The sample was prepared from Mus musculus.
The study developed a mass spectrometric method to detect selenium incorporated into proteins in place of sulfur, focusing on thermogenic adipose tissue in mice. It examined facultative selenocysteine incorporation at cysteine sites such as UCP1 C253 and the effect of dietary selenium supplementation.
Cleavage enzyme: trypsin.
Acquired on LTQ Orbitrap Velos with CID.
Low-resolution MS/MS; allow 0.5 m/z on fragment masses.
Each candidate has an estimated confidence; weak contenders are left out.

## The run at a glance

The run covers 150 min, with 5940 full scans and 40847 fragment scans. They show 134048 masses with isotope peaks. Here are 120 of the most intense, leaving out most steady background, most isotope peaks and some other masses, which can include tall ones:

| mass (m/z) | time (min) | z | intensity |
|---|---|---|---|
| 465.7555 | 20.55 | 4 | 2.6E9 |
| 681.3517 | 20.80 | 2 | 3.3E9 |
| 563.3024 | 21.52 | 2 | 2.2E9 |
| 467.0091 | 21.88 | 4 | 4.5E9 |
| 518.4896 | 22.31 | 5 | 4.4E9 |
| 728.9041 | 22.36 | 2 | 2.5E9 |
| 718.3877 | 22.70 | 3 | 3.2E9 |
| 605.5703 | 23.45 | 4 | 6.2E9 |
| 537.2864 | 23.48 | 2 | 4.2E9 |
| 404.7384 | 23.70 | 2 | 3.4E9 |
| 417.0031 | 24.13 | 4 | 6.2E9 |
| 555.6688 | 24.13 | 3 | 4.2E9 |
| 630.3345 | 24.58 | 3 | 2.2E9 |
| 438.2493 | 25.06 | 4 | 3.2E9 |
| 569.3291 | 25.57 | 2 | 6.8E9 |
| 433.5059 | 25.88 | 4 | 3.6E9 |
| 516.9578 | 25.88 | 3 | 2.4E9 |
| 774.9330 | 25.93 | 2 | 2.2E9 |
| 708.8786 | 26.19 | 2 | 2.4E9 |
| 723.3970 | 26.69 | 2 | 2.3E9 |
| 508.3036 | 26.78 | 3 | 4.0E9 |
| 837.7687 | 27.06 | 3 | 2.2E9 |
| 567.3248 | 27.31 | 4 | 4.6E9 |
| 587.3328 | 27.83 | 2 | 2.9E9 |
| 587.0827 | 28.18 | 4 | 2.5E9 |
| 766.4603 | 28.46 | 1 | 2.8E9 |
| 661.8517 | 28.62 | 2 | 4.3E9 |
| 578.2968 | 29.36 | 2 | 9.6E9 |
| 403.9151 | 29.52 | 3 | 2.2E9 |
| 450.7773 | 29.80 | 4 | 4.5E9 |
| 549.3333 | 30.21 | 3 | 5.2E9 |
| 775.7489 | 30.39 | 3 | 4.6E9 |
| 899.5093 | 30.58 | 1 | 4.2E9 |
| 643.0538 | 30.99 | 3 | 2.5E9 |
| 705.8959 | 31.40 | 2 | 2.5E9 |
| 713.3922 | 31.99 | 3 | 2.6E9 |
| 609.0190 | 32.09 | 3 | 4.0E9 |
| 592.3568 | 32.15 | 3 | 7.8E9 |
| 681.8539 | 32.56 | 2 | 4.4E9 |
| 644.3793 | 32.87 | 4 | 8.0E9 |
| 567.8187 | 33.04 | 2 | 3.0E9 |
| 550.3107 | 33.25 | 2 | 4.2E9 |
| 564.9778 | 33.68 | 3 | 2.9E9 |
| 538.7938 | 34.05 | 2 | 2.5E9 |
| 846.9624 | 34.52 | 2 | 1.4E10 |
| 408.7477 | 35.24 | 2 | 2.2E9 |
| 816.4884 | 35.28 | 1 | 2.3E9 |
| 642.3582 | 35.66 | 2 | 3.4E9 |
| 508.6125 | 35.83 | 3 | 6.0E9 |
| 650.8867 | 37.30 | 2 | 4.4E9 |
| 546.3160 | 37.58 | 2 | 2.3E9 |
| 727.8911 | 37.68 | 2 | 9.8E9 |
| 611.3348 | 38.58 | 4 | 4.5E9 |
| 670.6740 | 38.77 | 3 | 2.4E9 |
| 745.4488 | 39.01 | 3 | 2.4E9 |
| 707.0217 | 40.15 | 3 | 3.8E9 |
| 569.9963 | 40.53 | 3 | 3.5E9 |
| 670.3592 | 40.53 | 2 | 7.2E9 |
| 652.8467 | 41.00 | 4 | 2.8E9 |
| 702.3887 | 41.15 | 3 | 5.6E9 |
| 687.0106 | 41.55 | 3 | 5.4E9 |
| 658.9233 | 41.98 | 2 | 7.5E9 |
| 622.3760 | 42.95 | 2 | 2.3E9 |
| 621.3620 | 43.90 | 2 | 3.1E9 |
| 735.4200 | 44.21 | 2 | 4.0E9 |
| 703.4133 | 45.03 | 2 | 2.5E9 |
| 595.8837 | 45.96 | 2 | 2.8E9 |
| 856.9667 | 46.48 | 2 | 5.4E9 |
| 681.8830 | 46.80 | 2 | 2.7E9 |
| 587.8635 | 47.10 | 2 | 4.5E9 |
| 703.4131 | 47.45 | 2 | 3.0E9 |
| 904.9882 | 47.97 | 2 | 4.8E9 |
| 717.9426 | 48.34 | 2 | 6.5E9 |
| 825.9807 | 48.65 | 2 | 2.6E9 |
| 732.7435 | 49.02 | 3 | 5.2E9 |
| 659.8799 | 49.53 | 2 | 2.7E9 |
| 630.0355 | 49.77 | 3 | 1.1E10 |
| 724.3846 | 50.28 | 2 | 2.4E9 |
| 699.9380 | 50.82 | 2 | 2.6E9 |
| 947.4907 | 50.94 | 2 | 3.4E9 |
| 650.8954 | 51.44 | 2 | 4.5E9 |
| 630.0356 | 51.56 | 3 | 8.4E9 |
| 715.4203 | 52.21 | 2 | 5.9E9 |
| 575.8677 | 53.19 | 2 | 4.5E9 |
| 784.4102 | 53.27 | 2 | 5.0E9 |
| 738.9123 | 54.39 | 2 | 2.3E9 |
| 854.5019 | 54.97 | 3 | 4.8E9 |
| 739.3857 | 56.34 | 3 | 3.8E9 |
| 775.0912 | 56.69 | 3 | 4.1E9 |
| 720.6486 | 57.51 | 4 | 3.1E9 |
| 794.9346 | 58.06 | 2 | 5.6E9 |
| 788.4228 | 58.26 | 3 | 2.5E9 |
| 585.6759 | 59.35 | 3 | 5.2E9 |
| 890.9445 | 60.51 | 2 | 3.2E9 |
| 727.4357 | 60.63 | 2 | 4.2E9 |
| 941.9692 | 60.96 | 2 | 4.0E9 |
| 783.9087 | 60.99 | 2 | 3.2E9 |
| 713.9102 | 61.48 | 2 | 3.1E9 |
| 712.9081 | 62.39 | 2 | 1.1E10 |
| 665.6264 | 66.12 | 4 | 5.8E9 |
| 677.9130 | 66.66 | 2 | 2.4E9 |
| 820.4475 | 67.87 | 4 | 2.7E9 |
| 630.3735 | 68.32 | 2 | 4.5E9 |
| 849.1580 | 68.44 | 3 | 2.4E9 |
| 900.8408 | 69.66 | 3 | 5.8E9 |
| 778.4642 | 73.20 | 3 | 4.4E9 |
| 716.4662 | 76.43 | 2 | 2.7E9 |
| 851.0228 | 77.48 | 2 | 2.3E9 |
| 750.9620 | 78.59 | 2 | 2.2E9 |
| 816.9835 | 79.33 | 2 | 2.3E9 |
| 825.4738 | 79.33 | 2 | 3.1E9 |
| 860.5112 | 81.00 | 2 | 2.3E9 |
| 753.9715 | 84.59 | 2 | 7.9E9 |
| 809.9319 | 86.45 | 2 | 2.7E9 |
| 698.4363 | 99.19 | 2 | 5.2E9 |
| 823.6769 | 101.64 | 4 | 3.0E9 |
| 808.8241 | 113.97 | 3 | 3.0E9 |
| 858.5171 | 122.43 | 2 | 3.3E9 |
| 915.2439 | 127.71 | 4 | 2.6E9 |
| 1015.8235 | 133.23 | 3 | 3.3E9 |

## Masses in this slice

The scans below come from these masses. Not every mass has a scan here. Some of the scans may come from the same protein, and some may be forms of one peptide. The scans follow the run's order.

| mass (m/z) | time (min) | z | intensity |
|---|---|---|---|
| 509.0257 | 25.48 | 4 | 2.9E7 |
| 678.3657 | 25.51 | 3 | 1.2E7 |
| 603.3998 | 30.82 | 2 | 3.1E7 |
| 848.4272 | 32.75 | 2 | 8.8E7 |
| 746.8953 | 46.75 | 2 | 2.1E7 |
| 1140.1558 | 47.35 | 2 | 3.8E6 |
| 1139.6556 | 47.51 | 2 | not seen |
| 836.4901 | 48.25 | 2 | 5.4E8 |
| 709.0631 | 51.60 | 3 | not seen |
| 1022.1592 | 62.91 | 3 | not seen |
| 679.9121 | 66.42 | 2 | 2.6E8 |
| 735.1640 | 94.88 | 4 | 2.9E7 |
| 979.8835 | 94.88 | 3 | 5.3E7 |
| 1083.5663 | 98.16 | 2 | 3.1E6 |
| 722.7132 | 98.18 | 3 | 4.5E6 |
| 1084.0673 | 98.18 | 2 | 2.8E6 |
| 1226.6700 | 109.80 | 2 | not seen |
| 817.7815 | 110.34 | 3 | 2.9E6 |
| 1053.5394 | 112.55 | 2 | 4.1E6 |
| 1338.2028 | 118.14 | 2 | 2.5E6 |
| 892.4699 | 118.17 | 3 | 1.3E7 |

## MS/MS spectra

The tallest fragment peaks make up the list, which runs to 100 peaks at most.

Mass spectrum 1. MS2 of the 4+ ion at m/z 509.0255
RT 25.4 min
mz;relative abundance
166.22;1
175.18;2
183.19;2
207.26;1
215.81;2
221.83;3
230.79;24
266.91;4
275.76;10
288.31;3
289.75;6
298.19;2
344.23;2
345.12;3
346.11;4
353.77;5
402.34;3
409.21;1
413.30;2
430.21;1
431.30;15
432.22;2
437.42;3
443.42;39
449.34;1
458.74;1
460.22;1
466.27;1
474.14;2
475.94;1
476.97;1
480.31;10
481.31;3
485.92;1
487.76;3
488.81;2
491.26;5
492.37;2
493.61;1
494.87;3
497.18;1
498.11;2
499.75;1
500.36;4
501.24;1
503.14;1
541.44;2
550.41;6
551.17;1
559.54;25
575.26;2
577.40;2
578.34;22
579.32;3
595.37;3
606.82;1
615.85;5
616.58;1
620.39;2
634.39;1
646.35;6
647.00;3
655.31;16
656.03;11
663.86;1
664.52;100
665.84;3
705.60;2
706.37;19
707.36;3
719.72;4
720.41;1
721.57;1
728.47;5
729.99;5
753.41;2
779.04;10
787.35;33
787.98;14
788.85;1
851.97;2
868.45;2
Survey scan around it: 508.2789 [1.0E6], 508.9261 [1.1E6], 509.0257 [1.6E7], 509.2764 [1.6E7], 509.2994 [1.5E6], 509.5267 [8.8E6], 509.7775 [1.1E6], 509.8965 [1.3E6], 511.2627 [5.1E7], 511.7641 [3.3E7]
ID: [TMT6plex]-NSFQPISALRDDERR
Probability: 99%
Source protein: RNA-binding protein 10 (Rbm10, Q99KG3)
Assigned peaks: 175.18 -> y1, 230.79 -> y3++, 288.31 -> y4++, 431.30 -> b2, 432.22 -> b2 M+1, 443.42 -> y11+++, 480.31 -> y7++, 559.54 -> y9++, 575.26 -> y4, 578.34 -> b3, 579.32 -> b3 M+1, 615.85 -> y10++, 655.31 -> y11-H2O++, 664.52 -> y11++, 706.37 -> b4, 707.36 -> b4 M+1, 728.47 -> y12++, 729.99 -> b11++, 787.35 -> b12++

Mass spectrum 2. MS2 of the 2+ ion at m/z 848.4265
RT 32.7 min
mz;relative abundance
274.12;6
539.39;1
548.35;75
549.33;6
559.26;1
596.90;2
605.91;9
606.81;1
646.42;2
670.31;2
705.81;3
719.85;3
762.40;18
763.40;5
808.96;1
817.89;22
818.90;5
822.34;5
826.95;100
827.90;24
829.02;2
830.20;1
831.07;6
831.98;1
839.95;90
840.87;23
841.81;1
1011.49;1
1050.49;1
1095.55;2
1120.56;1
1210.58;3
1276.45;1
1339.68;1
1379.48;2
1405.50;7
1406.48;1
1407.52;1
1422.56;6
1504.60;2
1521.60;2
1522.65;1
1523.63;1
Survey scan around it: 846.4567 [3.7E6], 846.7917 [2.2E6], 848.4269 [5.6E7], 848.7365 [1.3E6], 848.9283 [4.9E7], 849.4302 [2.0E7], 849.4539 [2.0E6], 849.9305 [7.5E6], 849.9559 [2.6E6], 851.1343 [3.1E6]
ID: unassigned

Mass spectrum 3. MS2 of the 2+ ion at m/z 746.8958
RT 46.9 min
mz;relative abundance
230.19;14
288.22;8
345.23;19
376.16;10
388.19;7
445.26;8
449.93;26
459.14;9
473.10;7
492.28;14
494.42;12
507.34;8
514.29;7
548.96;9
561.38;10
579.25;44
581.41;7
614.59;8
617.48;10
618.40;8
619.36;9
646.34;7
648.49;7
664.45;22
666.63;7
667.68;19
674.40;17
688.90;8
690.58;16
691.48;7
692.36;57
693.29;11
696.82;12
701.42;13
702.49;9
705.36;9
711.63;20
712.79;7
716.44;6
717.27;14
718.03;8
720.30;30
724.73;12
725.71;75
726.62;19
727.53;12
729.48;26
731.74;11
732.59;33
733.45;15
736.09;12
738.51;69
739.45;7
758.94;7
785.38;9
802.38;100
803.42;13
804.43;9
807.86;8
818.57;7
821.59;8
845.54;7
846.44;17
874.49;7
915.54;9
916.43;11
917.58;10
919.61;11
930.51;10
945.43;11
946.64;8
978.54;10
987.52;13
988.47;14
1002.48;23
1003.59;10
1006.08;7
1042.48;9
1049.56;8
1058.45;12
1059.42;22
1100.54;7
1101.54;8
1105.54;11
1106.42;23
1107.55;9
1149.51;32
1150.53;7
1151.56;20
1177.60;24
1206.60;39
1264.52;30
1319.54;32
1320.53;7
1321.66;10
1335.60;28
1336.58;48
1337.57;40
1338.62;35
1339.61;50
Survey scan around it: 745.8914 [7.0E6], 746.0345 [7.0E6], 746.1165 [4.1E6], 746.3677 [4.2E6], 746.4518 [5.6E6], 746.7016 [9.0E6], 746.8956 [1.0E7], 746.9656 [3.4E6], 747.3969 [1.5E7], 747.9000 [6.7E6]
ID: [TMT6plex]-SAGAC[Nethylmaleimide]TAAAFLR
Probability: 90%
Source protein: Cytosol aminopeptidase (Lap3, Q9CPY7)
Assigned peaks: 288.22 -> y2, 388.19 -> b2, 445.26 -> b3, 648.49 -> y6, 716.44 -> a5, 845.54 -> b6, 916.43 -> b7, 987.52 -> b8, 1058.45 -> b9, 1105.54 -> y10

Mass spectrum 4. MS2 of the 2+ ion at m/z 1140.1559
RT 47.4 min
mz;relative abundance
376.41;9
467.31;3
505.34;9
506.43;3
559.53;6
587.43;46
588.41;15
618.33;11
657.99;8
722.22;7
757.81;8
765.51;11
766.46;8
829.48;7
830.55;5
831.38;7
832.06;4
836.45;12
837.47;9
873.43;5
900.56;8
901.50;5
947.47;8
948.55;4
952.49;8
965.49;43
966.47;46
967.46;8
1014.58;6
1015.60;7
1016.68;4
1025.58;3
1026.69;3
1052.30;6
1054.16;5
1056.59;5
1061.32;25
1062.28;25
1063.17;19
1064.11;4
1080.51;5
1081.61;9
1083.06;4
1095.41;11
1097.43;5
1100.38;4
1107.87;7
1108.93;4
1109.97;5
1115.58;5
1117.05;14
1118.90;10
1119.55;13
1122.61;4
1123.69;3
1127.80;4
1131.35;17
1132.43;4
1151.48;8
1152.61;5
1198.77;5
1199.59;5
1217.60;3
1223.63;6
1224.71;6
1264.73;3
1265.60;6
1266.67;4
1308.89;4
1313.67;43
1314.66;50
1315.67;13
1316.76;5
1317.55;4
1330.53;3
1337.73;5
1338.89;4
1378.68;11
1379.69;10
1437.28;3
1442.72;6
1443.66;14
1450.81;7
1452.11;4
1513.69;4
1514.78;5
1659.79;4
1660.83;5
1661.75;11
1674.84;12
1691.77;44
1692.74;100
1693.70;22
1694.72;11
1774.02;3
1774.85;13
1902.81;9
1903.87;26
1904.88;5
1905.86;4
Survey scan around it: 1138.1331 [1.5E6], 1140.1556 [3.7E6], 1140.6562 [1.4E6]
ID: [TMT6plex]-K[TMT6plex]PSENLADEAFLEK[TMT6plex] as its M+1 isotope
Probability: 95%
Source protein: Uncharacterized aarF domain-containing protein kinase 2 (Adck2, Q6NSR3)
Assigned peaks: 376.41 -> y1, 505.34 -> y2, 506.43 -> y2 M+1, 587.43 -> b1, 588.41 -> b1 M+1, 618.33 -> y3, 765.51 -> y4, 836.45 -> y5, 900.56 -> b4, 901.50 -> b4 M+1, 947.47 -> y6-H2O, 965.49 -> y6, 1014.58 -> b5, 1080.51 -> y7, 1131.35 -> parent-NH3++, 1151.48 -> y8, 1152.61 -> y8 M+1, 1198.77 -> b7, 1199.59 -> b7 M+1, 1264.73 -> y9, 1313.67 -> b8, 1378.68 -> y10, 1379.69 -> y10 M+1, 1442.72 -> b9, 1513.69 -> b10, 1660.83 -> b11, 1674.84 -> y13-NH3, 1691.77 -> y13, 1774.02 -> b12

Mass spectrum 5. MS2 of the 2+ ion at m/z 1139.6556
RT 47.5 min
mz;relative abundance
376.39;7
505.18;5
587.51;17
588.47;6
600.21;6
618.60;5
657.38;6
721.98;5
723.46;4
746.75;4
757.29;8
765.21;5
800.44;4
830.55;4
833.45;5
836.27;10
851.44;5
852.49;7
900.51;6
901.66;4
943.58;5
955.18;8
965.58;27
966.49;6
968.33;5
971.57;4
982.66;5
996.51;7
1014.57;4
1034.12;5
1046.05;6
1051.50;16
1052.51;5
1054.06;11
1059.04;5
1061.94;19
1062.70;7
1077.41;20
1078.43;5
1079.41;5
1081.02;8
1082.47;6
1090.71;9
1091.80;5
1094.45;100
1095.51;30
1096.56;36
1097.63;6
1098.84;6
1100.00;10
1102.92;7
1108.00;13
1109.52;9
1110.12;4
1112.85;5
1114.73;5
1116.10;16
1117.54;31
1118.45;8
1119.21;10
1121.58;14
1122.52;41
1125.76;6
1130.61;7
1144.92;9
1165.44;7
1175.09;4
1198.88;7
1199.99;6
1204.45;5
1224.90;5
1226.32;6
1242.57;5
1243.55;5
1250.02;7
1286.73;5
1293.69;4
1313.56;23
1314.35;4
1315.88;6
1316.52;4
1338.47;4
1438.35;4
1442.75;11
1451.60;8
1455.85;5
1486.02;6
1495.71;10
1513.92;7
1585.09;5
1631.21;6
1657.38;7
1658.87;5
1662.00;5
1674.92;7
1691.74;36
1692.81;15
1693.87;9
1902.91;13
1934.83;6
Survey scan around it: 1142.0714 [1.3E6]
ID: [TMT6plex]-K[TMT6plex]PSENLADEAFLEK[TMT6plex]
Probability: 99%
Source protein: Uncharacterized aarF domain-containing protein kinase 2 (Adck2, Q6NSR3)
Assigned peaks: 505.18 -> y2, 587.51 -> b1, 588.47 -> b1 M+1, 757.29 -> b10++, 765.21 -> y4, 836.27 -> y5, 900.51 -> b4, 901.66 -> b4 M+1, 965.58 -> y6, 966.49 -> y6 M+1, 996.51 -> b5-H2O, 1014.57 -> b5, 1109.52 -> b6-H2O, 1130.61 -> parent-H2O++, 1313.56 -> b8, 1442.75 -> b9, 1495.71 -> b10-H2O, 1513.92 -> b10, 1691.74 -> y13, 1692.81 -> y13 M+1, 1902.91 -> b13

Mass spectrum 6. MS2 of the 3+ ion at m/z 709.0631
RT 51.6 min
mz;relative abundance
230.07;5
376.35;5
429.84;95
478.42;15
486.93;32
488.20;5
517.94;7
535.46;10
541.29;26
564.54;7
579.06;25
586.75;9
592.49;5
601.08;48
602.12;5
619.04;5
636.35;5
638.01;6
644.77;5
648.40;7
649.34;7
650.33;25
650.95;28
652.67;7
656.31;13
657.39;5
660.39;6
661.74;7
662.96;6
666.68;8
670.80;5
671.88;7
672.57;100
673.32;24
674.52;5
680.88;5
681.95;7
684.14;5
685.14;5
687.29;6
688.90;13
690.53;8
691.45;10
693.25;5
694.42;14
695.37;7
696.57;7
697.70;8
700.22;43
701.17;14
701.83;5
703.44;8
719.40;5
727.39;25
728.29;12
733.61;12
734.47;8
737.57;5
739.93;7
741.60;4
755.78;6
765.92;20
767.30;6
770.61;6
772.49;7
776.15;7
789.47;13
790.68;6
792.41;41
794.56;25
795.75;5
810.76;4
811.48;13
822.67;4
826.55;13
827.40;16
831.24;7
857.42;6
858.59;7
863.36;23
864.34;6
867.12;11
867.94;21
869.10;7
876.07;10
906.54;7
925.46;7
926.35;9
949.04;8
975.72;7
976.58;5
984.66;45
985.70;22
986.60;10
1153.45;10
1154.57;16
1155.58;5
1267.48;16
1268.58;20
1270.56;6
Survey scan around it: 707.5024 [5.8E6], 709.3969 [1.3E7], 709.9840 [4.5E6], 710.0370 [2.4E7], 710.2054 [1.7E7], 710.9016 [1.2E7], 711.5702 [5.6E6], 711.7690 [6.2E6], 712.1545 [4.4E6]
ID: [TMT6plex]-GVK[TMT6plex]DNPMVVPLC[Nethylmaleimide]NR
Probability: 99%
Source protein: Valine--tRNA ligase (Vars1, Q9Z1Q9)
Assigned peaks: 429.84 -> b4++, 486.93 -> b5++, 535.46 -> b6++, 601.08 -> b7++, 650.33 -> b8++, 700.22 -> b9++, 703.44 -> parent-H2O+++, 727.39 -> y5, 728.29 -> y5 M+1, 826.55 -> y6, 858.59 -> b4, 925.46 -> y7, 1153.45 -> y9, 1267.48 -> y10

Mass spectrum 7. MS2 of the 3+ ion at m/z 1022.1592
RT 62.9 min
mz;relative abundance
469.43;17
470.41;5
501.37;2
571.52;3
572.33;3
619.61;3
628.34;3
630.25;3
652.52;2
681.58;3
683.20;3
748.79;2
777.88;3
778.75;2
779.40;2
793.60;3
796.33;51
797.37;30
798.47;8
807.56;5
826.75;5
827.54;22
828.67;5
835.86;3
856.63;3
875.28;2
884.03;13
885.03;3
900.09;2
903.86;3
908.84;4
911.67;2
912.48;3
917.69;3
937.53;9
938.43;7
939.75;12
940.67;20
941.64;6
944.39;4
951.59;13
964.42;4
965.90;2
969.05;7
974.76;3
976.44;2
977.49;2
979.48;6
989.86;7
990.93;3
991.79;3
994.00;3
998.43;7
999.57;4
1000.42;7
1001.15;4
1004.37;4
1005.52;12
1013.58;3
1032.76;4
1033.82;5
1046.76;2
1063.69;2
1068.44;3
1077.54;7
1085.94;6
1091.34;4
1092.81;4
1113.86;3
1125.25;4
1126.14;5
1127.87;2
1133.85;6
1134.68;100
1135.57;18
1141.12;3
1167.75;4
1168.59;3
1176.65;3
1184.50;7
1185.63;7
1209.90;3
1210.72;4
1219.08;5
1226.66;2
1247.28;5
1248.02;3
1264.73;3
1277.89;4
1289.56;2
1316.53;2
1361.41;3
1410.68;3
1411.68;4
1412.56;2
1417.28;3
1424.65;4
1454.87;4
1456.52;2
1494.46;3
ID: [TMT6plex]-N[Deamidated]RQPPDSGPMC[Nethylmaleimide]DLLWSDPQPQNGR as its M+1 isotope
Probability: 55%
Alternative assignments: [TMT6plex]-NRQPPDSGPMC[Nethylmaleimide]DLLWSDPQPQNGR as its M+2 isotope 30%; none of these 15%
Source protein: Serine/threonine-protein phosphatase 5 (Ppp5c, Q60676)
Assigned peaks, assuming the first: 501.37 -> b2, 796.33 -> y7, 797.37 -> y7 M+1, 827.54 -> b12++, 884.03 -> b13++, 940.67 -> b14++, 998.43 -> y9, 999.57 -> y9 M+1, 1134.68 -> b17++, 1184.50 -> y10, 1410.68 -> y12

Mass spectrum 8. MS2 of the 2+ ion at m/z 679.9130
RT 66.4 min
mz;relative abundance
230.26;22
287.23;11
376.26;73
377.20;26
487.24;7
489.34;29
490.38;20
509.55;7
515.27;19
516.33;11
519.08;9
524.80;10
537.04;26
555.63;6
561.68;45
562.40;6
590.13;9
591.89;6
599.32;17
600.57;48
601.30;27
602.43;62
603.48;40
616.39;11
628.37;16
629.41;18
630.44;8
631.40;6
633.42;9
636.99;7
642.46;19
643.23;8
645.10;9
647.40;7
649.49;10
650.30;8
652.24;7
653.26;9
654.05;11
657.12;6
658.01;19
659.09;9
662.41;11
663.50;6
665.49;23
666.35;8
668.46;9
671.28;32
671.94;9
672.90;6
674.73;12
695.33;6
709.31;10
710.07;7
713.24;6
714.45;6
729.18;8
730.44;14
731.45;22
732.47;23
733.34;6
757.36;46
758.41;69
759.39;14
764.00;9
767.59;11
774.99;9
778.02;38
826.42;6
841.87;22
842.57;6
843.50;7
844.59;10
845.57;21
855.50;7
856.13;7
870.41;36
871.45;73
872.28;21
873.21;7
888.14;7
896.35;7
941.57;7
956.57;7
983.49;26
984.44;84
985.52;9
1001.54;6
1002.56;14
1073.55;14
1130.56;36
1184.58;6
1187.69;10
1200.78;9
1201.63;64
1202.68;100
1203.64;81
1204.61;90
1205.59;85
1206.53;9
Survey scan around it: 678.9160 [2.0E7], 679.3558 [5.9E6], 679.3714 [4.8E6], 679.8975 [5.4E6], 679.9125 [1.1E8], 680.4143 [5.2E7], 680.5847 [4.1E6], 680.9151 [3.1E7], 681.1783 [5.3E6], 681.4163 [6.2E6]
ID: [TMT6plex]-GC[Nethylmaleimide]LELIK[TMT6plex]
Probability: 99%
Source protein: C-1-tetrahydrofolate synthase, cytoplasmic (Mthfd1, Q922D8)
Assigned peaks: 287.23 -> b1, 376.26 -> y1, 377.20 -> y1 M+1, 487.24 -> a2, 489.34 -> y2, 515.27 -> b2, 537.04 -> y6++, 602.43 -> y3, 628.37 -> b3, 671.28 -> parent-H2O++, 714.45 -> y4-NH3, 731.45 -> y4, 757.36 -> b4, 844.59 -> y5, 870.41 -> b5, 983.49 -> b6

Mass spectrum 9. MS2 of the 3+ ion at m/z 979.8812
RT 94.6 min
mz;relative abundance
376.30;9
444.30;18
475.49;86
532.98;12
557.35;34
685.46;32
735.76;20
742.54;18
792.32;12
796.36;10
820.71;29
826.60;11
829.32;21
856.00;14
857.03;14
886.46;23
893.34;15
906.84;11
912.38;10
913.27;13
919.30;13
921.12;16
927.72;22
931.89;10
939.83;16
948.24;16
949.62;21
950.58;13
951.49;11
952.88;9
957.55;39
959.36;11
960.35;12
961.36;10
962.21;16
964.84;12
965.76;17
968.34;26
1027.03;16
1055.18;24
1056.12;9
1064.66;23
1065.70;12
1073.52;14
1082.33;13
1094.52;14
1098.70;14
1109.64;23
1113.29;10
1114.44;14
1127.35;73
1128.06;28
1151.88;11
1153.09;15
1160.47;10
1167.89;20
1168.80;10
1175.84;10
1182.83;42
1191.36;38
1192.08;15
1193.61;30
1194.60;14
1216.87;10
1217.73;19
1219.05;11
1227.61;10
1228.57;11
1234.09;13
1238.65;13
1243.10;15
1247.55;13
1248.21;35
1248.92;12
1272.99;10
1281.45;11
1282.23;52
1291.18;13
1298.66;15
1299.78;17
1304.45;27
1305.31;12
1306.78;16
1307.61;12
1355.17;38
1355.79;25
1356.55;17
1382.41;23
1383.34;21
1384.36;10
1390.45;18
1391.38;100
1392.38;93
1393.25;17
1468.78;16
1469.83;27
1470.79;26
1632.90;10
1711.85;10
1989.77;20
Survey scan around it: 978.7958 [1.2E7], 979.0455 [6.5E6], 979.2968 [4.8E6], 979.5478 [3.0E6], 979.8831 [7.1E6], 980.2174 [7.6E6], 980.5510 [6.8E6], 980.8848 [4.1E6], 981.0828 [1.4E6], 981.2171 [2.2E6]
ID: [TMT6plex]-TLLQGSGC[Nethylmaleimide]LAGIYLEDSK[TMT6plex]EK[TMT6plex]
Probability: 99%
Source protein: Plectin (Plec, Q9QXS1)
Assigned peaks: 376.30 -> y1, 444.30 -> b2, 475.49 -> y4++, 532.98 -> y5++, 557.35 -> b3, 685.46 -> b4, 742.54 -> b5, 820.71 -> y10++, 856.00 -> y11++, 886.46 -> b7, 949.62 -> y4, 950.58 -> y4 M+1, 1027.03 -> y13++, 1055.18 -> y14++, 1064.66 -> y5, 1065.70 -> y5 M+1, 1098.70 -> y15++, 1127.35 -> y16++, 1191.36 -> y17++, 1193.61 -> y6, 1194.60 -> y6 M+1, 1227.61 -> b9, 1298.66 -> b10, 1304.45 -> y19++, 1306.78 -> y7, 1307.61 -> y7 M+1, 1355.79 -> b11, 1468.78 -> b12, 1469.83 -> y8, 1470.79 -> y8 M+1

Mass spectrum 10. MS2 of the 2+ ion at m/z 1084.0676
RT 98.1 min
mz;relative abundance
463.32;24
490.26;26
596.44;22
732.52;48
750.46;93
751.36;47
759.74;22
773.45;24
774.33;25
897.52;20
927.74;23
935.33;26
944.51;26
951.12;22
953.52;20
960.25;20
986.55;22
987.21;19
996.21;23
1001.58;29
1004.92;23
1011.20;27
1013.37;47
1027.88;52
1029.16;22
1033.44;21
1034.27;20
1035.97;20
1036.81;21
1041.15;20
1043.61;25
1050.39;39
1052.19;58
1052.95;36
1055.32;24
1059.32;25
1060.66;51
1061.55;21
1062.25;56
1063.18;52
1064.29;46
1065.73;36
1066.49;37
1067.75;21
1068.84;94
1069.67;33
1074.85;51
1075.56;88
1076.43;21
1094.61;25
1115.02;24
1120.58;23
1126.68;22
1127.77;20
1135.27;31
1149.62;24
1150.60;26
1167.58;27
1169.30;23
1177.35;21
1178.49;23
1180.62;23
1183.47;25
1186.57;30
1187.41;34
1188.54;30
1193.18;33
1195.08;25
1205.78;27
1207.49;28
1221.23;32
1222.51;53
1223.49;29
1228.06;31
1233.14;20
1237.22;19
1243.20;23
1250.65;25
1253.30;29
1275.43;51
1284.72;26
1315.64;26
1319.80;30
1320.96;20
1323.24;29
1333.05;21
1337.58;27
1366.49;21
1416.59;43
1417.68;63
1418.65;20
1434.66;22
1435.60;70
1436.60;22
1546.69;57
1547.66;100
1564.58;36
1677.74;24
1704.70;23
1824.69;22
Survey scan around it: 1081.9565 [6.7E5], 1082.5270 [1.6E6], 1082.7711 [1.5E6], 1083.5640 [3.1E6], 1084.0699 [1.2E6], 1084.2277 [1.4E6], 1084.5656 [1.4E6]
ID: [TMT6plex]-LFLEC[Nethylmaleimide]LN[Deamidated]NDTGESK[TMT6plex]
Probability: 30%
Alternative assignments: [TMT6plex]-LFLEC[Nethylmaleimide]LNN[Deamidated]DTGESK[TMT6plex] 10%; none of these 60%
Source protein: Ubiquitin-protein ligase E3B (Ube3b, Q9ES34), if the peptide is right
Assigned peaks, assuming the first: 463.32 -> y2, 490.26 -> b2, 732.52 -> b4, 750.46 -> y5, 751.36 -> y5 M+1, 960.25 -> b5, 1074.85 -> parent-H2O++, 1094.61 -> y8, 1207.49 -> y9, 1284.72 -> b8-H2O, 1417.68 -> b9, 1418.65 -> b9 M+1, 1435.60 -> y10, 1436.60 -> y10 M+1, 1564.58 -> y11, 1677.74 -> y12, 1704.70 -> b12, 1824.69 -> y13

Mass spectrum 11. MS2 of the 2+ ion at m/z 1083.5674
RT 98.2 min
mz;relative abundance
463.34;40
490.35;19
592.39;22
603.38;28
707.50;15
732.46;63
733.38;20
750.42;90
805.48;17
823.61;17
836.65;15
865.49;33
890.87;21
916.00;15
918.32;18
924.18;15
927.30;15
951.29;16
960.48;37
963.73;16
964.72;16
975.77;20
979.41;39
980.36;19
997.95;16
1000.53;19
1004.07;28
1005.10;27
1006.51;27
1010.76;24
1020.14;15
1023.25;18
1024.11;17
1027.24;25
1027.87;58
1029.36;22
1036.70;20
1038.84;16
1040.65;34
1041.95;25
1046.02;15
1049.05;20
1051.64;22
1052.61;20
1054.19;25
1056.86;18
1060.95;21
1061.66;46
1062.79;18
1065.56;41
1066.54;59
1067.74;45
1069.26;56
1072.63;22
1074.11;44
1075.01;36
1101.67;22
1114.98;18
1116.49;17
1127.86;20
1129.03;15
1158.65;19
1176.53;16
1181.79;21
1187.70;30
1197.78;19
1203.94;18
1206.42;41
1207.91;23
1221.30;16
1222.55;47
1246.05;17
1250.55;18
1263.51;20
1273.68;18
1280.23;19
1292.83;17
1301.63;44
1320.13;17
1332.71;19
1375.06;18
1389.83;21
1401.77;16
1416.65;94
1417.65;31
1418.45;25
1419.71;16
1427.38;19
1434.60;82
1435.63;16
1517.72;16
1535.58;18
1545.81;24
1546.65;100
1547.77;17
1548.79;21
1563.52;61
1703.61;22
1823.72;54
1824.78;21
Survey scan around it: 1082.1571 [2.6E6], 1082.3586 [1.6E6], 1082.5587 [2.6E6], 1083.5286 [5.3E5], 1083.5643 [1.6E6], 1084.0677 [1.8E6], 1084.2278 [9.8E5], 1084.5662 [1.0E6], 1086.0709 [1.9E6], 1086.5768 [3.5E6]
ID: [TMT6plex]-LFLEC[Nethylmaleimide]LNNDTGESK[TMT6plex]
Probability: 99%
Source protein: Ubiquitin-protein ligase E3B (Ube3b, Q9ES34)
Assigned peaks: 463.34 -> y2, 490.35 -> b2, 592.39 -> y3, 603.38 -> b3, 732.46 -> b4, 733.38 -> b4 M+1, 750.42 -> y5, 865.49 -> y6, 960.48 -> b5, 979.41 -> y7, 980.36 -> y7 M+1, 1074.11 -> parent-H2O++, 1187.70 -> b7, 1206.42 -> y9, 1301.63 -> b8, 1416.65 -> b9, 1417.65 -> b9 M+1, 1434.60 -> y10, 1435.63 -> y10 M+1, 1517.72 -> b10, 1563.52 -> y11, 1703.61 -> b12, 1823.72 -> y13, 1824.78 -> y13 M+1

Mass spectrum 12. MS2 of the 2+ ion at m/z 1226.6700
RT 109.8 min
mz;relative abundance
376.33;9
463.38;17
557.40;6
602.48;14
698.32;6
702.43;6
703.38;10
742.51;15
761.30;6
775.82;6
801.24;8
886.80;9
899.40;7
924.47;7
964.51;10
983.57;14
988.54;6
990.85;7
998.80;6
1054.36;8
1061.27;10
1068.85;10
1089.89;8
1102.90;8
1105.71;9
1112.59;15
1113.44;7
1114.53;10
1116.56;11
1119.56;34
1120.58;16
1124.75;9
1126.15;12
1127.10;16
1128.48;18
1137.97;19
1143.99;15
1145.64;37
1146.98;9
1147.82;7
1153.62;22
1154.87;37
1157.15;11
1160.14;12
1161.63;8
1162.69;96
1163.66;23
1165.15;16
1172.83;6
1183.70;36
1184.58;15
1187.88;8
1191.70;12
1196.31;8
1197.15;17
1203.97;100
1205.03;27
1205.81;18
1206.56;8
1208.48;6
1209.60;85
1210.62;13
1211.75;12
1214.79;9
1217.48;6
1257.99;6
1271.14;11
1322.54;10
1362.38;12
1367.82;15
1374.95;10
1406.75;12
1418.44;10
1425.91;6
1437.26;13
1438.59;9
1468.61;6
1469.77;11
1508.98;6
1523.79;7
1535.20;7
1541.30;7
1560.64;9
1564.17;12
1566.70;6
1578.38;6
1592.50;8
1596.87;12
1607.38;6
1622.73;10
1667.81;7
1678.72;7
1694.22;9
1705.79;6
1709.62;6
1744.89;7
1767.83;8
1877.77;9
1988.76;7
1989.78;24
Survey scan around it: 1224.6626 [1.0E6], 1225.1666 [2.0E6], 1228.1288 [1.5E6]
ID: [TMT6plex]-TLLQGSGC[Nethylmaleimide]LAGIYLEDSK[TMT6plex] as its M+1 isotope
Probability: 99%
Source protein: Plectin (Plec, Q9QXS1)
Assigned peaks: 376.33 -> y1, 463.38 -> y2, 557.40 -> b3, 742.51 -> b5, 886.80 -> b7, 983.57 -> y6, 1061.27 -> y17++, 1114.53 -> b8, 1153.62 -> y8, 1209.60 -> b9-H2O, 1622.73 -> y12, 1744.89 -> b14

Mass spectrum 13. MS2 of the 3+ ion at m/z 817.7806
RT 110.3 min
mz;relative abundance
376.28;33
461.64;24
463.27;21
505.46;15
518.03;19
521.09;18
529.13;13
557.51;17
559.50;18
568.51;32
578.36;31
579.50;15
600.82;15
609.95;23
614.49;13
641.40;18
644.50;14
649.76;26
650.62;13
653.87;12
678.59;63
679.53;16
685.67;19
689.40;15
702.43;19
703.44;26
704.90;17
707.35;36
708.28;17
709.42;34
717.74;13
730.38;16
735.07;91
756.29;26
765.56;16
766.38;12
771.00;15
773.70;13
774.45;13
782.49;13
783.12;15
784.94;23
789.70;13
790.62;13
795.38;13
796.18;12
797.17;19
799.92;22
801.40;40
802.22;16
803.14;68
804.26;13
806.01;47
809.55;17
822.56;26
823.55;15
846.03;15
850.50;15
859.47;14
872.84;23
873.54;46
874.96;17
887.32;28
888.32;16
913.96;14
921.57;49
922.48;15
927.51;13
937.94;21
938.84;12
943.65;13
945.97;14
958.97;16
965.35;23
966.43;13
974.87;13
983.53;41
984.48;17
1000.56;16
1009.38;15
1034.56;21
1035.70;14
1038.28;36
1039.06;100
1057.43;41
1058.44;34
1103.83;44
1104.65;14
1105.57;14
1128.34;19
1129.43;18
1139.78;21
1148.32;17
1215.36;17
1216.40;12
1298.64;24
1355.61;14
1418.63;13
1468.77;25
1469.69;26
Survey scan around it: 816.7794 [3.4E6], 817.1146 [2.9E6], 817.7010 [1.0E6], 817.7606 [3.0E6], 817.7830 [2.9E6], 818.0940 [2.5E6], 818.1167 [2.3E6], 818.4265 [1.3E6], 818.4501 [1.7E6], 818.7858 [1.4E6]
Relative to scan 9, the neutral mass is about 486.30 Da lighter. Recurring here: scan 9's b10, b12 and y1. Shifted by that mass: scan 9's y4 to 463.27 (y2 here), y5 to 578.36 (y3 here), y6 to 707.35 (y4 here), y8 to 983.53 (y6 here).
ID: [TMT6plex]-TLLQGSGC[Nethylmaleimide]LAGIYLEDSK[TMT6plex]
Probability: 99%
Source protein: Plectin (Plec, Q9QXS1)
Assigned peaks: 376.28 -> y1, 463.27 -> y2, 578.36 -> y3, 579.50 -> y3 M+1, 614.49 -> b9++, 678.59 -> b11++, 689.40 -> y4-H2O, 707.35 -> y4, 708.28 -> y4 M+1, 735.07 -> b12++, 983.53 -> y6, 984.48 -> y6 M+1, 1038.28 -> b17++, 1298.64 -> b10, 1468.77 -> b12, 1469.69 -> b12 M+1

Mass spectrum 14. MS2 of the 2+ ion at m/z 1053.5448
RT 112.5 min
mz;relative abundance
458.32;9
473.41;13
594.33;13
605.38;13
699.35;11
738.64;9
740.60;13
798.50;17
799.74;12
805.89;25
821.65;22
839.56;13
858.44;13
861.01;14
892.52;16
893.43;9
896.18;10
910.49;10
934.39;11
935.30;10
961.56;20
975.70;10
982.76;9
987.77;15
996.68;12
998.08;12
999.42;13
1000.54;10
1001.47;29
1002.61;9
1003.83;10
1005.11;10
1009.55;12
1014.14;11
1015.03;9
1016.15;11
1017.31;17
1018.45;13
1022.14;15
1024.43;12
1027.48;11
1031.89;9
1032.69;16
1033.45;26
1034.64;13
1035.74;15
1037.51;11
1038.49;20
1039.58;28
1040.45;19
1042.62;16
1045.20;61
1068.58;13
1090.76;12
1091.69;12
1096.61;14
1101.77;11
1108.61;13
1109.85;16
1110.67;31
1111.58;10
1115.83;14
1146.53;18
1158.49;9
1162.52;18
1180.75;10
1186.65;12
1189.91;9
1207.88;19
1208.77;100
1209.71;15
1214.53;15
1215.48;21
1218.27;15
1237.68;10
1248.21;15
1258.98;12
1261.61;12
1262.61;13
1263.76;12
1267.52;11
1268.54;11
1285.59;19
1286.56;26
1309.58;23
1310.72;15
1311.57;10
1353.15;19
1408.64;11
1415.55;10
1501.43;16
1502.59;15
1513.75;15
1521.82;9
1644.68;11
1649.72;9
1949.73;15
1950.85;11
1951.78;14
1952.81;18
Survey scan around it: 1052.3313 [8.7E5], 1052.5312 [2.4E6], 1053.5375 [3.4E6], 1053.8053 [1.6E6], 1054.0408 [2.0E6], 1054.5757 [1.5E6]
ID: [TMT6plex]-DLFSEAFC[Nethylmaleimide]TQFSK[TMT6plex]
Probability: 90%
Source protein: Uncharacterized aarF domain-containing protein kinase 2 (Adck2, Q6NSR3)
Assigned peaks: 458.32 -> b2, 605.38 -> b3, 839.56 -> y5, 892.52 -> b6, 893.43 -> b6 M+1, 1039.58 -> b7, 1040.45 -> b7 M+1, 1214.53 -> y7, 1267.52 -> b8, 1268.54 -> b8 M+1, 1285.59 -> y8

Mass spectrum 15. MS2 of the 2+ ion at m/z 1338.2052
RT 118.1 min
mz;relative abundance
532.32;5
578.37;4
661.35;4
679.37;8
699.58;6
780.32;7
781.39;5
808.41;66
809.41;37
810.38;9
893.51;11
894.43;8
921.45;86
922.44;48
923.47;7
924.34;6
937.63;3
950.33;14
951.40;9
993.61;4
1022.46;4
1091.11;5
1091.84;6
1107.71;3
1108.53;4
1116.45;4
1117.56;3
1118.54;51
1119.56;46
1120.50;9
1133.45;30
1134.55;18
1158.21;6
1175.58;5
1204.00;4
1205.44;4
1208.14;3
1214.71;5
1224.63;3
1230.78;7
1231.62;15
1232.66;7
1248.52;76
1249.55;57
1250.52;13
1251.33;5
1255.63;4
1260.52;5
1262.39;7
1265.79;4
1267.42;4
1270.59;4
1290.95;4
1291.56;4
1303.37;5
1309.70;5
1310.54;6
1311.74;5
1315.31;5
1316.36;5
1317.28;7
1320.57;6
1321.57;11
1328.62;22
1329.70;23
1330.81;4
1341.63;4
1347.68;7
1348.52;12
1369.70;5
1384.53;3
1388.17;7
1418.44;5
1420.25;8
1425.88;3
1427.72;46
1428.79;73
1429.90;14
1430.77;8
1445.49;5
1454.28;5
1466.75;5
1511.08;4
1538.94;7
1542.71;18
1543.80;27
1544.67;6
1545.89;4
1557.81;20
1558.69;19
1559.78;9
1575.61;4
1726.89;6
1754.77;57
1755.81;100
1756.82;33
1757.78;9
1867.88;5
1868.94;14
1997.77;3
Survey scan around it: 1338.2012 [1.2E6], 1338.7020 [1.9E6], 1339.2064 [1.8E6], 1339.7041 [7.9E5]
ID: [TMT6plex]-QSSFEIPDDVPLPAGWEMAK[TMT6plex]
Probability: 99%
Source protein: WW domain-containing protein (Yap1, Q3U046)
Assigned peaks: 532.32 -> b3, 578.37 -> y3, 661.35 -> b4-H2O, 679.37 -> b4, 780.32 -> a5, 808.41 -> b5, 809.41 -> b5 M+1, 893.51 -> y5 or a6, 921.45 -> b6, 922.44 -> b6 M+1, 950.33 -> y6, 951.40 -> y6 M+1, 1116.45 -> b8-NH3, 1117.56 -> b8-NH3 M+1, 1118.54 -> y8, 1119.56 -> y8 M+1, 1133.45 -> b8, 1134.55 -> b8 M+1, 1231.62 -> y9, 1232.66 -> y9 M+1, 1248.52 -> b9, 1249.55 -> b9 M+1, 1328.62 -> y10, 1347.68 -> b10, 1427.72 -> y11, 1542.71 -> y12, 1557.81 -> b12, 1558.69 -> b12 M+1, 1754.77 -> y14, 1867.88 -> y15

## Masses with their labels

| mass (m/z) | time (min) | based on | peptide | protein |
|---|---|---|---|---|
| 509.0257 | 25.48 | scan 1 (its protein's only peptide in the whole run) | [TMT6plex]-NSFQPISALRDDERR | Rbm10 (rests on one peptide) |
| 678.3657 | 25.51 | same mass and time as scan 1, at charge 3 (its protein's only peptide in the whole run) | [TMT6plex]-NSFQPISALRDDERR | Rbm10 (rests on one peptide) |
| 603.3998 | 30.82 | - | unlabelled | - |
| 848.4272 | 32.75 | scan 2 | unlabelled | - |
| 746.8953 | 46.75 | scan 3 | [TMT6plex]-SAGAC[Nethylmaleimide]TAAAFLR | Lap3 |
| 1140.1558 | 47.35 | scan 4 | [TMT6plex]-K[TMT6plex]PSENLADEAFLEK[TMT6plex] as its M+1 isotope | Adck2 |
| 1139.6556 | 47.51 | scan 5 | [TMT6plex]-K[TMT6plex]PSENLADEAFLEK[TMT6plex] | Adck2 |
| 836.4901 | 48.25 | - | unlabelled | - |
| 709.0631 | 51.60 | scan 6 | [TMT6plex]-GVK[TMT6plex]DNPMVVPLC[Nethylmaleimide]NR | Vars1 |
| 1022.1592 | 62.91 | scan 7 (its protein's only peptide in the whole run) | [TMT6plex]-N[Deamidated]RQPPDSGPMC[Nethylmaleimide]DLLWSDPQPQNGR as its M+1 isotope (uncertain) | Ppp5c (rests on one peptide) |
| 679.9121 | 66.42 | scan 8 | [TMT6plex]-GC[Nethylmaleimide]LELIK[TMT6plex] | Mthfd1 |
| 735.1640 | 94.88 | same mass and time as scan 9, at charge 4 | [TMT6plex]-TLLQGSGC[Nethylmaleimide]LAGIYLEDSK[TMT6plex]EK[TMT6plex] | Plec |
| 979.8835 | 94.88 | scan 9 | [TMT6plex]-TLLQGSGC[Nethylmaleimide]LAGIYLEDSK[TMT6plex]EK[TMT6plex] | Plec |
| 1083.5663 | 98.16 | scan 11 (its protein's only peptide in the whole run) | [TMT6plex]-LFLEC[Nethylmaleimide]LNNDTGESK[TMT6plex] | Ube3b (rests on one peptide) |
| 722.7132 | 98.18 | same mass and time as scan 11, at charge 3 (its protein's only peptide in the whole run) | [TMT6plex]-LFLEC[Nethylmaleimide]LNNDTGESK[TMT6plex] | Ube3b (rests on one peptide) |
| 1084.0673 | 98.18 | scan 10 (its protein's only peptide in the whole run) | [TMT6plex]-LFLEC[Nethylmaleimide]LN[Deamidated]NDTGESK[TMT6plex] (only a guess) | Ube3b, if the peptide is right (rests on one peptide) |
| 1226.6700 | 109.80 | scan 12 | [TMT6plex]-TLLQGSGC[Nethylmaleimide]LAGIYLEDSK[TMT6plex] as its M+1 isotope | Plec |
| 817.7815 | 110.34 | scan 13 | [TMT6plex]-TLLQGSGC[Nethylmaleimide]LAGIYLEDSK[TMT6plex] | Plec |
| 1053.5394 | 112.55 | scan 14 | [TMT6plex]-DLFSEAFC[Nethylmaleimide]TQFSK[TMT6plex] | Adck2 |
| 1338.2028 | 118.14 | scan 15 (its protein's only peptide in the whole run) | [TMT6plex]-QSSFEIPDDVPLPAGWEMAK[TMT6plex] | Yap1 (rests on one peptide) |
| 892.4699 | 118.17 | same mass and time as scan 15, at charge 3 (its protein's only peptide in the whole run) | [TMT6plex]-QSSFEIPDDVPLPAGWEMAK[TMT6plex] | Yap1 (rests on one peptide) |

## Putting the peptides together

- Scans 4, 5 and 14: 2 peptides of Uncharacterized aarF domain-containing protein kinase 2 (Adck2, Q6NSR3). These scans cover residues 157-169 and 255-268 of its 617 residues.
- Scans 9, 12 and 13: 2 peptides of Plectin (Plec, Q9QXS1). These scans cover residues 3493-3512 of its 4691 residues.